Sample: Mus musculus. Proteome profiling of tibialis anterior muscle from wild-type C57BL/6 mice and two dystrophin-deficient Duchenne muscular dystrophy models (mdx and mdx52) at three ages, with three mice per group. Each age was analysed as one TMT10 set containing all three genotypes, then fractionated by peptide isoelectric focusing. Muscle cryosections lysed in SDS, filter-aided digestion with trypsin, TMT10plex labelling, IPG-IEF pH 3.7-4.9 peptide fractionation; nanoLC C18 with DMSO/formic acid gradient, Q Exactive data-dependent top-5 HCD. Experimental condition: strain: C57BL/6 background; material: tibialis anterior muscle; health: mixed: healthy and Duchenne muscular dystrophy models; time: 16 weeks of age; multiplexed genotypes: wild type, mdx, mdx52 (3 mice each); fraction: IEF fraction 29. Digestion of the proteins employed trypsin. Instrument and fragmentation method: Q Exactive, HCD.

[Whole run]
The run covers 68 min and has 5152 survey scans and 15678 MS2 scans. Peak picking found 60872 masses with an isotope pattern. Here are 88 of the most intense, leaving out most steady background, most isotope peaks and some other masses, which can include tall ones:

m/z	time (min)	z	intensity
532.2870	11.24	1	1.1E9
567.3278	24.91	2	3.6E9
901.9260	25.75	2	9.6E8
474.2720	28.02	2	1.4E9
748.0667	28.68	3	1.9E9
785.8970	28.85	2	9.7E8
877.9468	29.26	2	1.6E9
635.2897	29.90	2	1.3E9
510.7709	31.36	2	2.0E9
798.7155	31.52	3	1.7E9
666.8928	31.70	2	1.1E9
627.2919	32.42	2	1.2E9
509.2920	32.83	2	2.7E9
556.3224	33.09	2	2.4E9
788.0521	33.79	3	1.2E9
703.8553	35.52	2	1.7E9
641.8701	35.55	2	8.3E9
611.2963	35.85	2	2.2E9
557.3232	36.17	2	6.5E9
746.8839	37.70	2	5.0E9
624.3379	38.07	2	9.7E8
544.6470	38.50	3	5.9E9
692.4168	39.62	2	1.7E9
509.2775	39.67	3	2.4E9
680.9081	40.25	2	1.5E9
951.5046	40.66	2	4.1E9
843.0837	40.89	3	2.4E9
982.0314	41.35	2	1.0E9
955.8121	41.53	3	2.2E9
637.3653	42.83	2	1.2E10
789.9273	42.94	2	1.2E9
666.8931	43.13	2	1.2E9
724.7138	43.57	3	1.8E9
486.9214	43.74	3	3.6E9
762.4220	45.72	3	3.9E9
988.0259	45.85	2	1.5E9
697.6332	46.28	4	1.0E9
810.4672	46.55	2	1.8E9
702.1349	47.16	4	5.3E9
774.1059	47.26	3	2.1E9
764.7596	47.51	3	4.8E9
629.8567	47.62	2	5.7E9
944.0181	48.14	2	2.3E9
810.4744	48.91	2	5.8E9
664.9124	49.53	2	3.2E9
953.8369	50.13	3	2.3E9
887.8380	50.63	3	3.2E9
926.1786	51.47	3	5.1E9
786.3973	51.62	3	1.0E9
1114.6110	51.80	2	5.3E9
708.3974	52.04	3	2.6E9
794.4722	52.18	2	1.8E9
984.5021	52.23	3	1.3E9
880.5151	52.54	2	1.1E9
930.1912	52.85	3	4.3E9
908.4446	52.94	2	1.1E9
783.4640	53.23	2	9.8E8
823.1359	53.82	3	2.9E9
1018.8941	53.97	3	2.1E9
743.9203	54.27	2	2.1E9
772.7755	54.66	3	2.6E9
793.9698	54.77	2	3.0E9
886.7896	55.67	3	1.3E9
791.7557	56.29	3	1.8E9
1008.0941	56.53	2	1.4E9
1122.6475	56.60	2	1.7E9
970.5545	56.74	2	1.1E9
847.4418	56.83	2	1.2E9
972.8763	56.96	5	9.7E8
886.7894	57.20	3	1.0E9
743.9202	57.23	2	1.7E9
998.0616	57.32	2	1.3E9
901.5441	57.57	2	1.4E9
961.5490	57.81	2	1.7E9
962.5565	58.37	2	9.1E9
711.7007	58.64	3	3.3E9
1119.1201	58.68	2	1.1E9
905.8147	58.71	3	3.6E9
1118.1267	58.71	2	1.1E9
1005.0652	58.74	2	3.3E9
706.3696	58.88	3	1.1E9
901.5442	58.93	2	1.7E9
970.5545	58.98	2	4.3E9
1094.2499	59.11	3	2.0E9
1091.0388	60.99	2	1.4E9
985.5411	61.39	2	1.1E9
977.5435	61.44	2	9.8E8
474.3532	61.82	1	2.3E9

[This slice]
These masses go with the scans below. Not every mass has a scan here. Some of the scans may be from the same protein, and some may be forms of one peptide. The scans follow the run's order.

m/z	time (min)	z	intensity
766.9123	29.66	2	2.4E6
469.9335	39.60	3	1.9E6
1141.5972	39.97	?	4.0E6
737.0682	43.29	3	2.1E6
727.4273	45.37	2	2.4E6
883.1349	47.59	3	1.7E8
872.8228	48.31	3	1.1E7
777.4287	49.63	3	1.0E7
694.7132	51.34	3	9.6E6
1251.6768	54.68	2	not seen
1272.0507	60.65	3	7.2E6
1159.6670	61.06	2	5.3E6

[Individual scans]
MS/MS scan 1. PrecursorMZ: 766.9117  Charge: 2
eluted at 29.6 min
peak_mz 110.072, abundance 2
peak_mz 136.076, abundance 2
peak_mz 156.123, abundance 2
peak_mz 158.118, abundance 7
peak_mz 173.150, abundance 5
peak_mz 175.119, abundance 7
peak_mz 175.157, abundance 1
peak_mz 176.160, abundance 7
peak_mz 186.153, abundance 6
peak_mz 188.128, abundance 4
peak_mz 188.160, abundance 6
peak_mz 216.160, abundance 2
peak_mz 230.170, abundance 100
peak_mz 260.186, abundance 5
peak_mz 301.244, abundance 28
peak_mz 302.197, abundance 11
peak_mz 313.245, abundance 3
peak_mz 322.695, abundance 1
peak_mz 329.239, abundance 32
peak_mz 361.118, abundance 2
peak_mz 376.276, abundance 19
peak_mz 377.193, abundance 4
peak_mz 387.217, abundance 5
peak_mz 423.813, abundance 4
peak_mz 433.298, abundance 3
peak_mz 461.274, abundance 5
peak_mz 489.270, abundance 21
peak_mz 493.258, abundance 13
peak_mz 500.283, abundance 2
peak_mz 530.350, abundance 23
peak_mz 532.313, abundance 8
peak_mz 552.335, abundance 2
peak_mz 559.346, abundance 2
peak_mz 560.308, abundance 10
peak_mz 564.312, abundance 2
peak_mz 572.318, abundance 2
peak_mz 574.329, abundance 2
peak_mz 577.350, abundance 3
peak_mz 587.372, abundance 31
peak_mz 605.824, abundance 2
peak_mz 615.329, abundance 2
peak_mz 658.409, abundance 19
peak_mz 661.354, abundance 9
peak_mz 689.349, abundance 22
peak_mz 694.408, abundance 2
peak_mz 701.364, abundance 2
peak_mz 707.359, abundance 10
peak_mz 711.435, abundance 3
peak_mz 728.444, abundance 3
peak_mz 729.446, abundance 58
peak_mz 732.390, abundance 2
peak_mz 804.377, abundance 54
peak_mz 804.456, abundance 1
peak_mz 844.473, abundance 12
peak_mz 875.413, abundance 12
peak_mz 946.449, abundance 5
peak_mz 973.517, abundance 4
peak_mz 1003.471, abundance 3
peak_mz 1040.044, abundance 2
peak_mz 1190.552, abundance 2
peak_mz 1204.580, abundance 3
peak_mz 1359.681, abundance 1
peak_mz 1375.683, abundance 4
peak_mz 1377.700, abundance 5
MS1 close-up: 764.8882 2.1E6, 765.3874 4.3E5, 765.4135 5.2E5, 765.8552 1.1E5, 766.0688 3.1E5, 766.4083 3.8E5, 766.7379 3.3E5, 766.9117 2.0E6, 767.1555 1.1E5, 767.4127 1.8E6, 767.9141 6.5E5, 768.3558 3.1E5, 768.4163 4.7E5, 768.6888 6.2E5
Call: (+229.16)-VC(+57.02)AEN(+0.98)AAGPGK(+229.16)
Chance of being right: 0.99
Source protein: Titin (Ttn, A2ASS6)
Identified fragments:
376.276 → y1
433.298 → y2
530.350 → y3
587.372 → y4
658.409 → y5
729.446 → y6
844.473 → y7
973.517 → y8
1204.580 → y10
329.239 → b1
489.270 → b2
560.308 → b3
689.349 → b4
804.377 → b5
875.413 → b6
946.449 → b7
1003.471 → b8
301.244 → a1
461.274 → a2
532.313 → a3
661.354 → a4
361.118 → internal-C(+57.02)AE
230.170 → cleaved tag

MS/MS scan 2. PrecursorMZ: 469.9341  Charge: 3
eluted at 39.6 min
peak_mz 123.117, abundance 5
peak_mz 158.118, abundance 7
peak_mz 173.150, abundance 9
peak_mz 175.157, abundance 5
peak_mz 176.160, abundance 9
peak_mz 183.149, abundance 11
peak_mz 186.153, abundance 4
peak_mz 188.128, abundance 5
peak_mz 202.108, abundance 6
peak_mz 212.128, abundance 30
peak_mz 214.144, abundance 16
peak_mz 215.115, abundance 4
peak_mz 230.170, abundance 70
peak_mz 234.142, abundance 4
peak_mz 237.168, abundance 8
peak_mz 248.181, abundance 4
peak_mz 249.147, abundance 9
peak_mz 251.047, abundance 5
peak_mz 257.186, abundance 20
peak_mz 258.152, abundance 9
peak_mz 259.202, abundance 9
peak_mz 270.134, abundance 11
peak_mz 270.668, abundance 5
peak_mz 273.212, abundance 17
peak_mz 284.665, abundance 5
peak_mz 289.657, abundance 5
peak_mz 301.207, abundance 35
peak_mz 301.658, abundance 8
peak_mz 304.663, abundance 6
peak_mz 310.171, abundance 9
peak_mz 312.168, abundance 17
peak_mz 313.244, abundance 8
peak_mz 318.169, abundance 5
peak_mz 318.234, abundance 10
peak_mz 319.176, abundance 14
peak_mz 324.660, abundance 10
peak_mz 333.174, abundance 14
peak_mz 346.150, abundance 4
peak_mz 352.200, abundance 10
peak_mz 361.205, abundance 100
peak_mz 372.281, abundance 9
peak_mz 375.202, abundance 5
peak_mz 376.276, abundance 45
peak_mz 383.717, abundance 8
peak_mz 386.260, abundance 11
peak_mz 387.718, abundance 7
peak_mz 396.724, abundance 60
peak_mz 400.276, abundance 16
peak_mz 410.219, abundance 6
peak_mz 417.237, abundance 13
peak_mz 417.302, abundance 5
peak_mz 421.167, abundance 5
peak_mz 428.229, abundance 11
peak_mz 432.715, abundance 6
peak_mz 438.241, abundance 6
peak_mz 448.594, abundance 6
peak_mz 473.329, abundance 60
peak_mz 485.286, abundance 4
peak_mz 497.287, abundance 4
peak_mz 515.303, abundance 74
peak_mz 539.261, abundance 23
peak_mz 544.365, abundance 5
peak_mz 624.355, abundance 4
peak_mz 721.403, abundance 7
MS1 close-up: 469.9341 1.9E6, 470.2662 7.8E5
Call: (+229.16)-AVDPIDAPK(+229.16) + an aluminium ion in place of three protons (+23.958 Da) (site open)
Chance of being right: 0.90
Source protein: Titin (Ttn, A2ASS6)
Identified fragments:
376.276 → y1
473.329 → y2
237.168 → y2++
544.365 → y3
301.207 → b1
400.276 → b2
515.303 → b3
333.174 → y4-H2O++
438.241 → y6-H2O++
497.287 → b3-H2O
273.212 → a1
372.281 → a2
421.167 → internal-PID(+23.96)A
230.170 → cleaved tag

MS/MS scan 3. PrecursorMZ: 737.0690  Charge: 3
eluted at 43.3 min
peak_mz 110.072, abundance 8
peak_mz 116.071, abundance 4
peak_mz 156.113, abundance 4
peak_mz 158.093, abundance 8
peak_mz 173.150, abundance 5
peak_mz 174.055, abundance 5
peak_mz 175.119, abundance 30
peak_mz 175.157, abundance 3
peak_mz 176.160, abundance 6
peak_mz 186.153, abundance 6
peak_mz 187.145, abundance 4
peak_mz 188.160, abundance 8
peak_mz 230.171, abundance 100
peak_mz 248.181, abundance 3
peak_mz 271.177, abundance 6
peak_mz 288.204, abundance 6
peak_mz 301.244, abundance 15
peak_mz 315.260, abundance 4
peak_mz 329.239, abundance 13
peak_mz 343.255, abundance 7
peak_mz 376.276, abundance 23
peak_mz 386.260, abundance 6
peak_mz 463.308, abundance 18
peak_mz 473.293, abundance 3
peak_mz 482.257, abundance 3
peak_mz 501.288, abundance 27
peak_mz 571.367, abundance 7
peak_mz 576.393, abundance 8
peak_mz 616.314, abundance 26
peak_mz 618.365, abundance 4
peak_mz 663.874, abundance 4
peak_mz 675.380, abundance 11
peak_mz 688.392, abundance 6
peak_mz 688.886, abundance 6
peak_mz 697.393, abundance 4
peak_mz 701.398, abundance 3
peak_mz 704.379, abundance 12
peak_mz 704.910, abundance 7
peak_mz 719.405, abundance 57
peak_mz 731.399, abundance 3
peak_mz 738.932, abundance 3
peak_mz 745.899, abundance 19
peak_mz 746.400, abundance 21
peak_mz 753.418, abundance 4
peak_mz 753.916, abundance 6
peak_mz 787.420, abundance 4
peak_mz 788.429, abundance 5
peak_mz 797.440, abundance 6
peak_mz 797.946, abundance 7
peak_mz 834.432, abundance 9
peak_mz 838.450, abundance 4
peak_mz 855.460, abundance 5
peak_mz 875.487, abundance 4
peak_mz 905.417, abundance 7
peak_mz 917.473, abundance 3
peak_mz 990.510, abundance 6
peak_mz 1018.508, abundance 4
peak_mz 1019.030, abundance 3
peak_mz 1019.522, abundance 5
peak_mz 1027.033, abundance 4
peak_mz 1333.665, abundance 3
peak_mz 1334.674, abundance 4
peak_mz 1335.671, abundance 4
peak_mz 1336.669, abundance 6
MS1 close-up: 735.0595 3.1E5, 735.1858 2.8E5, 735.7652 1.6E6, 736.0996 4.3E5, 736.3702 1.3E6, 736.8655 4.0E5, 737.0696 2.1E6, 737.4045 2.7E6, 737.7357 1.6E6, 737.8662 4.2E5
Call: (+229.16)-VGDDAW(+31.99)IK(+229.16)DTTGTALR
Chance of being right: 0.90
Source protein: Titin (Ttn, A2ASS6)
Identified fragments:
175.119 → y1
288.204 → y2
719.405 → y7
834.432 → y8
797.440 → y12++
329.239 → b1
386.260 → b2
501.288 → b3
616.314 → b4
905.417 → b6
1018.508 → b7
688.392 → b8++
745.899 → b9++
158.093 → y1-NH3
271.177 → y2-NH3
701.398 → y7-H2O
753.418 → y11-NH3++
787.420 → b10-H2O++
917.473 → b13-NH3++
301.244 → a1
473.293 → a3
990.510 → a7
731.399 → precursor-NH3+++
230.171 → cleaved tag
746.400 → b9++ M+1
753.916 → y11-NH3++ M+1
797.946 → y12++ M+1

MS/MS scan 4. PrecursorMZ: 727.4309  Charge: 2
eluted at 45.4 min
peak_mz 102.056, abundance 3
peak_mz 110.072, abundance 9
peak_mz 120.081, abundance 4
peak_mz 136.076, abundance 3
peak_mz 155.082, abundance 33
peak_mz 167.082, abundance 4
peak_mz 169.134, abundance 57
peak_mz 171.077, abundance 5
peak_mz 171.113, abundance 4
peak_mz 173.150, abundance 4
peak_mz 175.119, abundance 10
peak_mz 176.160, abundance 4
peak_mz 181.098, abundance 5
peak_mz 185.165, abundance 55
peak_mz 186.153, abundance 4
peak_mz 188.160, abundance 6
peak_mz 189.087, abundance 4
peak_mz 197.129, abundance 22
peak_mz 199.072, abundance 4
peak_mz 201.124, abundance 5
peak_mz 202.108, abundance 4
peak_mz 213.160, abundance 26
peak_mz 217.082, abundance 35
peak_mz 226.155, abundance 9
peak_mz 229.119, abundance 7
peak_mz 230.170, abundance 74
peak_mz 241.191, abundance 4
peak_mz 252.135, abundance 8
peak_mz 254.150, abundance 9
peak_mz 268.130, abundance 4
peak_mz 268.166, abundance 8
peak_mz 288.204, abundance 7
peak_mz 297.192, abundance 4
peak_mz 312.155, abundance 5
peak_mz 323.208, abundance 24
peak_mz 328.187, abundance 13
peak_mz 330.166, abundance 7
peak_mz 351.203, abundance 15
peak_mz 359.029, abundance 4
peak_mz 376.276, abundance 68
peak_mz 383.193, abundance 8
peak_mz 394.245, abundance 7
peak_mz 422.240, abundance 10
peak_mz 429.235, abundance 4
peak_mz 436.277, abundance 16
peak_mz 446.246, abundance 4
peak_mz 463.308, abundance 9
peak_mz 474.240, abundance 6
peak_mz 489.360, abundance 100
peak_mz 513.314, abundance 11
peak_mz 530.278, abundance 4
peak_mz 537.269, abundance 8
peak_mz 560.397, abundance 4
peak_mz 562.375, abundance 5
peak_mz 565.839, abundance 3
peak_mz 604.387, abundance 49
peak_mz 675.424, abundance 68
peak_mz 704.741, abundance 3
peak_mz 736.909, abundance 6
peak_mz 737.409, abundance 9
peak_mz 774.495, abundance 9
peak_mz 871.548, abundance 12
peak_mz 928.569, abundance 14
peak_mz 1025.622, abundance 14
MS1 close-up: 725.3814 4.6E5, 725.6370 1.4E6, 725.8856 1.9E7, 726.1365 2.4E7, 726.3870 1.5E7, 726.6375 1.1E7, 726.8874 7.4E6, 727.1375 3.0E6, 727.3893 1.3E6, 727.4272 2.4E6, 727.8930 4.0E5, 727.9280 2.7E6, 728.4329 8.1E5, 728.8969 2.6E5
Call: VLDTPGPVADLK(+229.16)
Chance of being right: 0.99
Source protein: Titin (Ttn, A2ASS6)
Identified fragments:
376.276 → y1
489.360 → y2
604.387 → y3
675.424 → y4
774.495 → y5
871.548 → y6
436.277 → y6++
928.569 → y7
1025.622 → y8
513.314 → y8++
213.160 → b2
328.187 → b3
429.235 → b4
185.165 → a2
155.082 → internal-PG
169.134 → internal-PV-CO
171.113 → internal-VA
189.087 → internal-DT-CO
197.129 → internal-PV
199.072 → internal-DT-H2O
201.124 → internal-LD-CO
217.082 → internal-DT
229.119 → internal-LD
252.135 → internal-PGP
254.150 → internal-GPV
268.166 → internal-PVA
312.155 → internal-LDT-H2O
330.166 → internal-LDT
351.203 → internal-PGPV
383.193 → internal-PVAD
422.240 → internal-PGPVA
537.269 → internal-PGPVAD
230.170 → cleaved tag

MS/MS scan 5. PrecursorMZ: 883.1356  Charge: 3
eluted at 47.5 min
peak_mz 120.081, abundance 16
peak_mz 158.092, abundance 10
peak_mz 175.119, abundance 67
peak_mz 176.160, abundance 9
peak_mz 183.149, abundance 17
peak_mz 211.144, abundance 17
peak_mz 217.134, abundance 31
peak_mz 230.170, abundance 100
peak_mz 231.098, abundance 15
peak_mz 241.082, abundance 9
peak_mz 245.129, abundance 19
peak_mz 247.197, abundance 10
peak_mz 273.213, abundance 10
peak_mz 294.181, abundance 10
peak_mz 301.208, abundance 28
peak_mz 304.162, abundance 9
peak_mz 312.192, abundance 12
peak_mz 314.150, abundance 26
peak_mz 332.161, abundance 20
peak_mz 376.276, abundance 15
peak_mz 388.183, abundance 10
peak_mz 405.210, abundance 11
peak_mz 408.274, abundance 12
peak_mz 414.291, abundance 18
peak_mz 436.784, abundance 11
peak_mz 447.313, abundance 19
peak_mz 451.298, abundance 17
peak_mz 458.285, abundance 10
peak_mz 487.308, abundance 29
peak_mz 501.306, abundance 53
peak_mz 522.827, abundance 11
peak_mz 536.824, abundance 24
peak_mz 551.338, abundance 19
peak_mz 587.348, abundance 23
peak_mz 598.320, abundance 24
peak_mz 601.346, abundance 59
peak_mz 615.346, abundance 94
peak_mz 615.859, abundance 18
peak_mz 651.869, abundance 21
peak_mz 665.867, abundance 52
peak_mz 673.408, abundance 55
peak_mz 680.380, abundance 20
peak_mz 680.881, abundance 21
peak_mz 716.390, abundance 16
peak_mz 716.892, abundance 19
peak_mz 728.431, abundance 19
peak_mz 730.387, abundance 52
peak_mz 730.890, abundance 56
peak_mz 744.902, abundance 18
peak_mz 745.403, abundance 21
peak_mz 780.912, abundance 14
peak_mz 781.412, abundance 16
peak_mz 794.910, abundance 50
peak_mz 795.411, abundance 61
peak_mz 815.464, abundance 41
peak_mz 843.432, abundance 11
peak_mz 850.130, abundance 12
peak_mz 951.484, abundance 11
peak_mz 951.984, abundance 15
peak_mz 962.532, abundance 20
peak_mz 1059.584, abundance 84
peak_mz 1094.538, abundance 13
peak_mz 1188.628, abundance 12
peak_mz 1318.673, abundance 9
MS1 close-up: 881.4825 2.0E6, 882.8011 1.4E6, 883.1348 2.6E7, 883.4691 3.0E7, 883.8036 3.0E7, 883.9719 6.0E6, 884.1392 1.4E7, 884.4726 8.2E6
Call: (+229.16)-K(+100.02)K(+229.16)GEAEEEEPFSLPLTER
Chance of being right: 0.90
Source protein: Titin (Ttn, A2ASS6)
Identified fragments:
175.119 → y1
304.162 → y2
405.210 → y3
615.346 → y5
728.431 → y6
815.464 → y7
962.532 → y8
1059.584 → y9
1188.628 → y10
458.285 → b1
408.274 → b2++
436.784 → b3++
501.306 → b4++
536.824 → b5++
601.346 → b6++
665.867 → b7++
730.387 → b8++
794.910 → b9++
843.432 → b10++
158.092 → y1-NH3
388.183 → y3-NH3
598.320 → y5-NH3
951.484 → b12-H2O++
183.149 → internal-LP-CO
211.144 → internal-LP
217.134 → internal-PF-CO
231.098 → internal-TE
245.129 → internal-PF
294.181 → internal-PLT-H2O
312.192 → internal-PLT
314.150 → internal-PFS-H2O
332.161 → internal-PFS
120.081 → immonium F
230.170 → cleaved tag
730.890 → b8++ M+1
795.411 → b9++ M+1
951.984 → b12-H2O++ M+1

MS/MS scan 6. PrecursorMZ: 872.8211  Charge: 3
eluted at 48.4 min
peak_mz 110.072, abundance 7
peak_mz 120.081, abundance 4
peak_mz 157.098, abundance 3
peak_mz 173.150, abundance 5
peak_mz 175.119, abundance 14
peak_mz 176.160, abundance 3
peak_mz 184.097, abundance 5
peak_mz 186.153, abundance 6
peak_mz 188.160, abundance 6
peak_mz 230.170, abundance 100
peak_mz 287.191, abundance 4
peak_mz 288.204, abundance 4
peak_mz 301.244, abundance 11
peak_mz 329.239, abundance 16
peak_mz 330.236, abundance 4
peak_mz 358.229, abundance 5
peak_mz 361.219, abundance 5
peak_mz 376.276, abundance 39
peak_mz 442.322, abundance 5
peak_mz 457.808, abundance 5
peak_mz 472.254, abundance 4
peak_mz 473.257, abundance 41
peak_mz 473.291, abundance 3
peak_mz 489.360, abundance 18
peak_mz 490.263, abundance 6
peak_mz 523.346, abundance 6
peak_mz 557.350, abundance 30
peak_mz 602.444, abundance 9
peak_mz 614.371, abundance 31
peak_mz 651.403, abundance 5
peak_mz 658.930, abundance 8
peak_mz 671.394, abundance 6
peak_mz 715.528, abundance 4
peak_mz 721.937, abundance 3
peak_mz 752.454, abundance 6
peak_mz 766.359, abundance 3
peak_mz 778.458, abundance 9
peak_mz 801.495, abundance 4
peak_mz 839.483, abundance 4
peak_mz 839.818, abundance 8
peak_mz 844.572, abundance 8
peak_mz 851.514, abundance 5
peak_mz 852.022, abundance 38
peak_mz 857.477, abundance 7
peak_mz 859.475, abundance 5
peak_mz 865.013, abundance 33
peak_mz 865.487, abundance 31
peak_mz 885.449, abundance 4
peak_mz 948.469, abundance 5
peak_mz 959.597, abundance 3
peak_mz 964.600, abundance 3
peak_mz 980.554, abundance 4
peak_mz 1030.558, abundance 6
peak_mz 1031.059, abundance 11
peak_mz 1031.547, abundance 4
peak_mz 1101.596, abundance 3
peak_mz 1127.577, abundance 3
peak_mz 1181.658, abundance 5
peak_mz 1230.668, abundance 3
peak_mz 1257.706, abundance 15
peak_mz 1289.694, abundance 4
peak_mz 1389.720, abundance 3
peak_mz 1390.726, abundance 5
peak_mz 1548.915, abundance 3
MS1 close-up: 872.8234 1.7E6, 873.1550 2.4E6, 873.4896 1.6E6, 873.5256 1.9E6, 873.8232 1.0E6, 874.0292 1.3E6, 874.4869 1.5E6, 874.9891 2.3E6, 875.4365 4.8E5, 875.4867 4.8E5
Call: (+229.16)-VIDK(+229.16)PTDTLNITK(+100.02)EEVSR
Chance of being right: 0.85
Source protein: Titin (Ttn, A2ASS6)
Identified fragments:
175.119 → y1
361.219 → y3
490.263 → y4
948.469 → y7
1389.720 → y11
1030.558 → y15++
329.239 → b1
442.322 → b2
557.350 → b3
457.808 → b4++
614.371 → b7++
778.458 → b10++
472.254 → y4-H2O
301.244 → a1
671.394 → internal-DK(+229.16)PT
230.170 → cleaved tag
1031.059 → y15++ M+1
1390.726 → y11 M+1

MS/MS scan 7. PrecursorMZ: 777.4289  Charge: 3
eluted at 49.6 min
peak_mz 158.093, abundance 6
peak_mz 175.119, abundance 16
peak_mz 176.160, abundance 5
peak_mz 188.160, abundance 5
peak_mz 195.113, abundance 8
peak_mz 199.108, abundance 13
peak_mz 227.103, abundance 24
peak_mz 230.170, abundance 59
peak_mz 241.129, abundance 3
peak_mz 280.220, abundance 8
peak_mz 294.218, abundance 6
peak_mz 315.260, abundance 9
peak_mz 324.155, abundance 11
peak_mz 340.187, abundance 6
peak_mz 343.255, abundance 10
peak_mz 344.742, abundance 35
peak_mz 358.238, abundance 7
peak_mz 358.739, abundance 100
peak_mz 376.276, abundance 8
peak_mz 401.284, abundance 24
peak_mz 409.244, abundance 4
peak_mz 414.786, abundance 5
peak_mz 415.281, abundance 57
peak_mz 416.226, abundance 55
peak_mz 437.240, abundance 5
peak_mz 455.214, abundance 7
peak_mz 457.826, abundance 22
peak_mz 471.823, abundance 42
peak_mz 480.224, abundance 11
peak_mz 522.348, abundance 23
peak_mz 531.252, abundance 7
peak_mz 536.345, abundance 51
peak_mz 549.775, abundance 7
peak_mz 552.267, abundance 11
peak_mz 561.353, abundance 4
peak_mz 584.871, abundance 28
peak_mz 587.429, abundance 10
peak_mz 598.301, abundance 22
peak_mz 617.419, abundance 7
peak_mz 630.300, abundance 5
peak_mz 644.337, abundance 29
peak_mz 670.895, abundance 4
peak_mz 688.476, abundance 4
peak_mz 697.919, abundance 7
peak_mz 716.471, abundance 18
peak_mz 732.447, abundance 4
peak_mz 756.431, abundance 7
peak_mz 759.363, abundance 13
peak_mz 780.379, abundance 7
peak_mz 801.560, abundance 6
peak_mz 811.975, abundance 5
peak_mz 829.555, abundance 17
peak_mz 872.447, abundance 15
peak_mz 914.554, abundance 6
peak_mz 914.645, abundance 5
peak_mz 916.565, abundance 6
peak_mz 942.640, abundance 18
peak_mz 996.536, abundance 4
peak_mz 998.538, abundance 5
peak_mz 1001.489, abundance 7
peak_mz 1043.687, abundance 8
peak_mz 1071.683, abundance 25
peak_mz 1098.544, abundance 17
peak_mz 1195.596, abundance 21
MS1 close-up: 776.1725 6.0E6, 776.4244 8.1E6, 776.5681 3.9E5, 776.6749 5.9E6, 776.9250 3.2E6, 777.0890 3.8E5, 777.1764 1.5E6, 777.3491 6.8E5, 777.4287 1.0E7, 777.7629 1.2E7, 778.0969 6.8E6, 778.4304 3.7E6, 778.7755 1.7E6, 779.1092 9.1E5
Call: (+229.16)-K(+229.16)EILEPPEIDLDASM(+15.99)R
Chance of being right: 0.99
Source protein: Titin (Ttn, A2ASS6)
Identified fragments:
175.119 → y1
480.224 → y4
630.300 → y11++
587.429 → b1
294.218 → b1++
716.471 → b2
358.739 → b2++
829.555 → b3
415.281 → b3++
942.640 → b4
471.823 → b4++
1071.683 → b5
536.345 → b5++
584.871 → b6++
697.919 → b8++
811.975 → b10++
158.093 → y1-NH3
416.226 → y4-CH4SO
531.252 → y5-CH4SO
644.337 → y6-CH4SO
759.363 → y7-CH4SO
872.447 → y8-CH4SO
1001.489 → y9-CH4SO
1098.544 → y10-CH4SO
1195.596 → y11-CH4SO
598.301 → y11-CH4SO++
688.476 → a2
801.560 → a3
914.645 → a4
1043.687 → a5
195.113 → internal-PP
199.108 → internal-EP-CO
227.103 → internal-EP
324.155 → internal-EPP
340.187 → internal-LEP
437.240 → internal-LEPP
455.214 → internal-PEID
552.267 → internal-PPEID
230.170 → cleaved tag

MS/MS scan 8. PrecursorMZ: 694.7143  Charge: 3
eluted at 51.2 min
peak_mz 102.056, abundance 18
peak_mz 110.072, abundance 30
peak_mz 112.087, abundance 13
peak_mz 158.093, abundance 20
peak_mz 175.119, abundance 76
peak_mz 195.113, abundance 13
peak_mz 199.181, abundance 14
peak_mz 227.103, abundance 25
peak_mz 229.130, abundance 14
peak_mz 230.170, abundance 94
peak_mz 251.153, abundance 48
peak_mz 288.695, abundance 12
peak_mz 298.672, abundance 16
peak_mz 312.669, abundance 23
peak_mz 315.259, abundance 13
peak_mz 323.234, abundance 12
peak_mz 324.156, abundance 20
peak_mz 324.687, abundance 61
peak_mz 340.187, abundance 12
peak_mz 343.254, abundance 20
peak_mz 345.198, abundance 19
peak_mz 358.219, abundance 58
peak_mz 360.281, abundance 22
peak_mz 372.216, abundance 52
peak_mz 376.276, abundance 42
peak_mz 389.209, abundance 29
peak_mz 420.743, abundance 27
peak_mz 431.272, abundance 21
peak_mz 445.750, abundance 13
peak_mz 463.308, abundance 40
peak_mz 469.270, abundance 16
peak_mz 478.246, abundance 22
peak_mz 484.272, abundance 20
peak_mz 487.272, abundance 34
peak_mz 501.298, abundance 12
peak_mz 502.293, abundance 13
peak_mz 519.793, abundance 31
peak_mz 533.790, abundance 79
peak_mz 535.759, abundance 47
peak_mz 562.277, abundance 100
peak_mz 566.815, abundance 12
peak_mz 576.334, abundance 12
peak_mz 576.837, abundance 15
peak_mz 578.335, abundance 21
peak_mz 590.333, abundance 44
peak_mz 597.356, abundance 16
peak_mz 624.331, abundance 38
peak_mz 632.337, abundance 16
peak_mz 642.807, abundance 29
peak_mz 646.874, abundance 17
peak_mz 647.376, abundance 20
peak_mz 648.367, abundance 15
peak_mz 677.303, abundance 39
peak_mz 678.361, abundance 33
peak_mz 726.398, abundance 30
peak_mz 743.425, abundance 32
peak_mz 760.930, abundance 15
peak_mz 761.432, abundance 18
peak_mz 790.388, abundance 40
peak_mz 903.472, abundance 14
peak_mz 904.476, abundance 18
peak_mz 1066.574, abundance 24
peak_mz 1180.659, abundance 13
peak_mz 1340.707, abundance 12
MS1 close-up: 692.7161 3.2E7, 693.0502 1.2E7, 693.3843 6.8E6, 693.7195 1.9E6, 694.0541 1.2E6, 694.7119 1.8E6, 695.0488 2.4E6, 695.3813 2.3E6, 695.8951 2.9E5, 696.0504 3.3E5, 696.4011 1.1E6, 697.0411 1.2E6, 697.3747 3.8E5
Call: (+229.16)-DRLEPPELILDANMAR
Chance of being right: 0.99
Source protein: Titin (Ttn, A2ASS6)
Identified fragments:
175.119 → y1
562.277 → y5
677.303 → y6
790.388 → y7
903.472 → y8
345.198 → b1
501.298 → b2
251.153 → b2++
743.425 → b4
372.216 → b4++
420.743 → b5++
469.270 → b6++
1066.574 → b7
533.790 → b7++
590.333 → b8++
646.874 → b9++
760.930 → b11++
158.093 → y1-NH3
229.130 → y2-NH3
484.272 → b2-NH3
597.356 → b3-NH3
726.398 → b4-NH3
195.113 → internal-PP
227.103 → internal-EP
324.156 → internal-EPP
340.187 → internal-LEP
102.056 → immonium E
112.087 → immonium R-NH3
230.170 → cleaved tag
647.376 → b9++ M+1
761.432 → b11++ M+1

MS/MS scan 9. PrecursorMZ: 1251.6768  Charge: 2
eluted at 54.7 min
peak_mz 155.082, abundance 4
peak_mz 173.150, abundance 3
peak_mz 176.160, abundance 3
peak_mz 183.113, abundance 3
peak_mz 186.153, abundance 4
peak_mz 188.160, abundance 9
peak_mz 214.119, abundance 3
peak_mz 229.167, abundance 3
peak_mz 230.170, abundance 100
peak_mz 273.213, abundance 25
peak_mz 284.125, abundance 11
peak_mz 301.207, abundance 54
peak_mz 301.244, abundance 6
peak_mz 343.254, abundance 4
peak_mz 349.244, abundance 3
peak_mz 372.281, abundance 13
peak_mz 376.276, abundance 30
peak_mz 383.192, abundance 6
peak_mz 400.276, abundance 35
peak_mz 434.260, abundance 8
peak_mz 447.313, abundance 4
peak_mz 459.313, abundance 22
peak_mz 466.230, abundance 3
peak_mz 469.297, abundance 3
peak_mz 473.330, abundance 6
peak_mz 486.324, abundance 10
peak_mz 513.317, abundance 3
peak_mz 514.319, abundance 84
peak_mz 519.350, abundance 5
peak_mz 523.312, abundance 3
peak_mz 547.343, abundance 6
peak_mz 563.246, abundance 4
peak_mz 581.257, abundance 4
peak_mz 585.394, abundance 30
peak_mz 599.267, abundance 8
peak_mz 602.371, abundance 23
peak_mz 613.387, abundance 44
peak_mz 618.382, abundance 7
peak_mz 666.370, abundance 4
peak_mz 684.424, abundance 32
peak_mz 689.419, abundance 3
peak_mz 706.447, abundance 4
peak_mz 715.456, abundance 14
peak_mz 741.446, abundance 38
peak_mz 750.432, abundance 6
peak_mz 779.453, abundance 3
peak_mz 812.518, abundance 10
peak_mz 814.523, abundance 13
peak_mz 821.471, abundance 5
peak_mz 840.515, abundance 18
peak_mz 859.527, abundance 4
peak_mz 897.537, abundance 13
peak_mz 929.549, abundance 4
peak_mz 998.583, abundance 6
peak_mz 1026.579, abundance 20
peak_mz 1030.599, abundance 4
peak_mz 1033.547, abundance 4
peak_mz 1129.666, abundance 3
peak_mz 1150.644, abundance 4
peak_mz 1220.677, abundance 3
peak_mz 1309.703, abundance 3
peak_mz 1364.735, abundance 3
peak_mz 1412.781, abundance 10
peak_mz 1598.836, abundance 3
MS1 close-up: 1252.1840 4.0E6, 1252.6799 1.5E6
Call: (+229.16)-AVNVAGVGEPGEVTDVIE(+14.02)M(+15.99)K(+229.16)
Chance of being right: 0.90
Source protein: Titin (Ttn, A2ASS6)
Identified fragments:
376.276 → y1
523.312 → y2
666.370 → y3
779.453 → y4
301.207 → b1
400.276 → b2
514.319 → b3
613.387 → b4
684.424 → b5
741.446 → b6
840.515 → b7
897.537 → b8
1026.579 → b9
1309.703 → b12
459.313 → y2-CH4SO
602.371 → y3-CH4SO
715.456 → y4-CH4SO
814.523 → y5-CH4SO
929.549 → y6-CH4SO
1030.599 → y7-CH4SO
1129.666 → y8-CH4SO
1412.781 → y11-CH4SO
273.213 → a1
372.281 → a2
486.324 → a3
585.394 → a4
812.518 → a7
998.583 → a9
155.082 → internal-PG
214.119 → internal-VN
284.125 → internal-GEP
383.192 → internal-VGEP
599.267 → internal-PGEVTD
230.170 → cleaved tag

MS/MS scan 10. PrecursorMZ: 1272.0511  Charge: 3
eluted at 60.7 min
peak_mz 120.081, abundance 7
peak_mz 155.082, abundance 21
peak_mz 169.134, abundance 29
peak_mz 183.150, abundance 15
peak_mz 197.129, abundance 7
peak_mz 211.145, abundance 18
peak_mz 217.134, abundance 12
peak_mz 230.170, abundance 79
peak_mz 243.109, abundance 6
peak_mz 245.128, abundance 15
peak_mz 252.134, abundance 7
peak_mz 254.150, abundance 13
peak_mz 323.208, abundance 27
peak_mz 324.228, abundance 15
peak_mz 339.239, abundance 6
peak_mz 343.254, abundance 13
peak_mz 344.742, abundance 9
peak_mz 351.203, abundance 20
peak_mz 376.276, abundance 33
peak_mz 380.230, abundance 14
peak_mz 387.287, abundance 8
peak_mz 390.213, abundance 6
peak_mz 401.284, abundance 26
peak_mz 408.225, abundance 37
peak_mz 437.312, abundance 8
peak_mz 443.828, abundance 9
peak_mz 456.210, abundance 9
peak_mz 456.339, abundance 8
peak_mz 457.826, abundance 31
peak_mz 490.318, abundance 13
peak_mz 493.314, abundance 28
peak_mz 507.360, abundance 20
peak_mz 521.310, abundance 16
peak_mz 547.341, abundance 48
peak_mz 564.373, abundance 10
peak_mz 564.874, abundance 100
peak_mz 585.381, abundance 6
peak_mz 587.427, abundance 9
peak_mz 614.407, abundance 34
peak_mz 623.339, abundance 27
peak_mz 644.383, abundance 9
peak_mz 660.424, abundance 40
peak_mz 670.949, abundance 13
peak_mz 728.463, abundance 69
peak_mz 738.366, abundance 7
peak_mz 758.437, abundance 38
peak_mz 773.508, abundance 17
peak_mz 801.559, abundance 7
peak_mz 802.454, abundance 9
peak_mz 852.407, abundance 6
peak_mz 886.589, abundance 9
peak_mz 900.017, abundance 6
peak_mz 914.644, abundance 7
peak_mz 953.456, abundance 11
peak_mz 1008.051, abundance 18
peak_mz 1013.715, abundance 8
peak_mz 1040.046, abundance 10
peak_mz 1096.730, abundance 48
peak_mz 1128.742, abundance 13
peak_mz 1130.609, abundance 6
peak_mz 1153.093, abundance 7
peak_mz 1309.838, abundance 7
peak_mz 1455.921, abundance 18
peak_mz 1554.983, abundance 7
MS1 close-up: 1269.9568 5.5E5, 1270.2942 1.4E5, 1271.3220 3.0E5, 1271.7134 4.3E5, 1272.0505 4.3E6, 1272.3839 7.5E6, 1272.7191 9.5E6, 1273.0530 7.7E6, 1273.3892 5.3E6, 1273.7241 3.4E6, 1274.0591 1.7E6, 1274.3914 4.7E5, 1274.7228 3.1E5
Call: (+229.16)-K(+229.16)TIIVDVLDVPGPVGIPFLSDNLTNDSC(+57.02)K(+229.16)
Chance of being right: 0.99
Source protein: Titin (Ttn, A2ASS6)
Identified fragments:
376.276 → y1
623.339 → y3
738.366 → y4
852.407 → y5
953.456 → y6
587.427 → b1
344.742 → b2++
801.559 → b3
401.284 → b3++
914.644 → b4
457.826 → b4++
1013.715 → b5
507.360 → b5++
1128.742 → b6
564.874 → b6++
614.407 → b7++
670.949 → b8++
1455.921 → b9
728.463 → b9++
1554.983 → b10
252.134 → internal-PGP
254.150 → internal-VPG
351.203 → internal-VPGP
408.225 → internal-PGPVG
521.310 → internal-PGPVGI
120.081 → immonium F
230.170 → cleaved tag

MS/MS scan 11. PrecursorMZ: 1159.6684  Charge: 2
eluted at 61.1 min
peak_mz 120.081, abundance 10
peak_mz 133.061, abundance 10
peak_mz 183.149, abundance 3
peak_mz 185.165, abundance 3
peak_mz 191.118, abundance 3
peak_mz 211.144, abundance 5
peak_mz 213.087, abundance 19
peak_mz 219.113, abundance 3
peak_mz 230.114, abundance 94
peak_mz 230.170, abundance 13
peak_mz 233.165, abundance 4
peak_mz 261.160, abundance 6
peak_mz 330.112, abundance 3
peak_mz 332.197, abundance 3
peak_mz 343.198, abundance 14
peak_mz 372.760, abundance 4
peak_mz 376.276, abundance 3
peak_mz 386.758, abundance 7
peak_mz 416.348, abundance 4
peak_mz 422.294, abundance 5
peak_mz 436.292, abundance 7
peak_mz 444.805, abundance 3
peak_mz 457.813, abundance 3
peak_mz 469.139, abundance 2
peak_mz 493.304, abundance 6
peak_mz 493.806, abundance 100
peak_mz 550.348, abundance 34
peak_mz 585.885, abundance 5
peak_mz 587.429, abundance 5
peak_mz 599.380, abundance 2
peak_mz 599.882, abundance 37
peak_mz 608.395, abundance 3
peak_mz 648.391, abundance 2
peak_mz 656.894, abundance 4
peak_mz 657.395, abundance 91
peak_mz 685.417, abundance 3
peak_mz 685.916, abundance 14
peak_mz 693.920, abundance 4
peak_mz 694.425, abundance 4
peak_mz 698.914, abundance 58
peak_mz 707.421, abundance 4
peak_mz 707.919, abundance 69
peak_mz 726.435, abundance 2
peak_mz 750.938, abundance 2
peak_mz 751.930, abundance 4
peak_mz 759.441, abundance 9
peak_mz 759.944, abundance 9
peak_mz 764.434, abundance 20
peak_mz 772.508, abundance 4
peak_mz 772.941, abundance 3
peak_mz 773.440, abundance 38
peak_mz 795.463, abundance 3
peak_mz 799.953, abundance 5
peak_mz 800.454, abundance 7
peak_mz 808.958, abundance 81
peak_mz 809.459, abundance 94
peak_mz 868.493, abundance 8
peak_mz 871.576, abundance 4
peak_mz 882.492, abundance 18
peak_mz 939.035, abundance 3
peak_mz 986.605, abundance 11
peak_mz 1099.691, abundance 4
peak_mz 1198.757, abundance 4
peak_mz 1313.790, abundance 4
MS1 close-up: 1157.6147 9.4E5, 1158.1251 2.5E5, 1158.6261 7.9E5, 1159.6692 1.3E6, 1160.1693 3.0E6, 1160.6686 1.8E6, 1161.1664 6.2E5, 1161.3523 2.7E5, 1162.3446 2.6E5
Call: (+229.16)-K(+229.16)GQVDLVDTMAFLVIPN
Chance of being right: 0.99
Source protein: Titin (Ttn, A2ASS6)
Identified fragments:
133.061 → y1
230.114 → y2
343.198 → y3
587.429 → b1
772.508 → b3
871.576 → b4
986.605 → b5
1099.691 → b6
1198.757 → b7
1313.790 → b8
657.395 → b8++
707.919 → b9++
773.440 → b10++
808.958 → b11++
882.492 → b12++
939.035 → b13++
213.087 → y2-NH3
648.391 → b8-H2O++
698.914 → b9-H2O++
764.434 → b10-H2O++
799.953 → b11-H2O++
183.149 → internal-IP-CO
191.118 → internal-AF-CO
211.144 → internal-IP
219.113 → internal-AF
233.165 → internal-FL-CO
261.160 → internal-FL
332.197 → internal-AFL
120.081 → immonium F
230.170 → cleaved tag
800.454 → b11-H2O++ M+1
809.459 → b11++ M+1

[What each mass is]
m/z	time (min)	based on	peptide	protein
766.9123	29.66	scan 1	(+229.16)-VC(+57.02)AEN(+0.98)AAGPGK(+229.16)	Ttn
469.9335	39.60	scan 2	(+229.16)-AVDPIDAPK(+229.16) with an aluminium ion in place of three protons (+23.958 Da) (unlocalised)	Ttn
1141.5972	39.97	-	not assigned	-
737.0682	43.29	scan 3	(+229.16)-VGDDAW(+31.99)IK(+229.16)DTTGTALR	Ttn
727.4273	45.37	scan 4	VLDTPGPVADLK(+229.16)	Ttn
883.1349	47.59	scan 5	(+229.16)-K(+100.02)K(+229.16)GEAEEEEPFSLPLTER	Ttn
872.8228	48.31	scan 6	(+229.16)-VIDK(+229.16)PTDTLNITK(+100.02)EEVSR	Ttn
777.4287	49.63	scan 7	(+229.16)-K(+229.16)EILEPPEIDLDASM(+15.99)R	Ttn
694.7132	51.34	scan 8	(+229.16)-DRLEPPELILDANMAR	Ttn
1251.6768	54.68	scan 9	(+229.16)-AVNVAGVGEPGEVTDVIE(+14.02)M(+15.99)K(+229.16)	Ttn
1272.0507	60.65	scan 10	(+229.16)-K(+229.16)TIIVDVLDVPGPVGIPFLSDNLTNDSC(+57.02)K(+229.16)	Ttn
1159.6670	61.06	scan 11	(+229.16)-K(+229.16)GQVDLVDTMAFLVIPN	Ttn

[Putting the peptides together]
- Scans 1, 2, 3, 4, 5, 6, 7, 8, 9, 10 and 11: 11 peptides of Titin (Ttn, A2ASS6). These scans cover residues 16463-16471, 16525-16542, 16765-16775, 17227-17244, 18286-18305, 18395-18423, 19000-19015, 20387-20402, 20440-20456, 20484-20495 and 22503-22518 of its 35213 residues.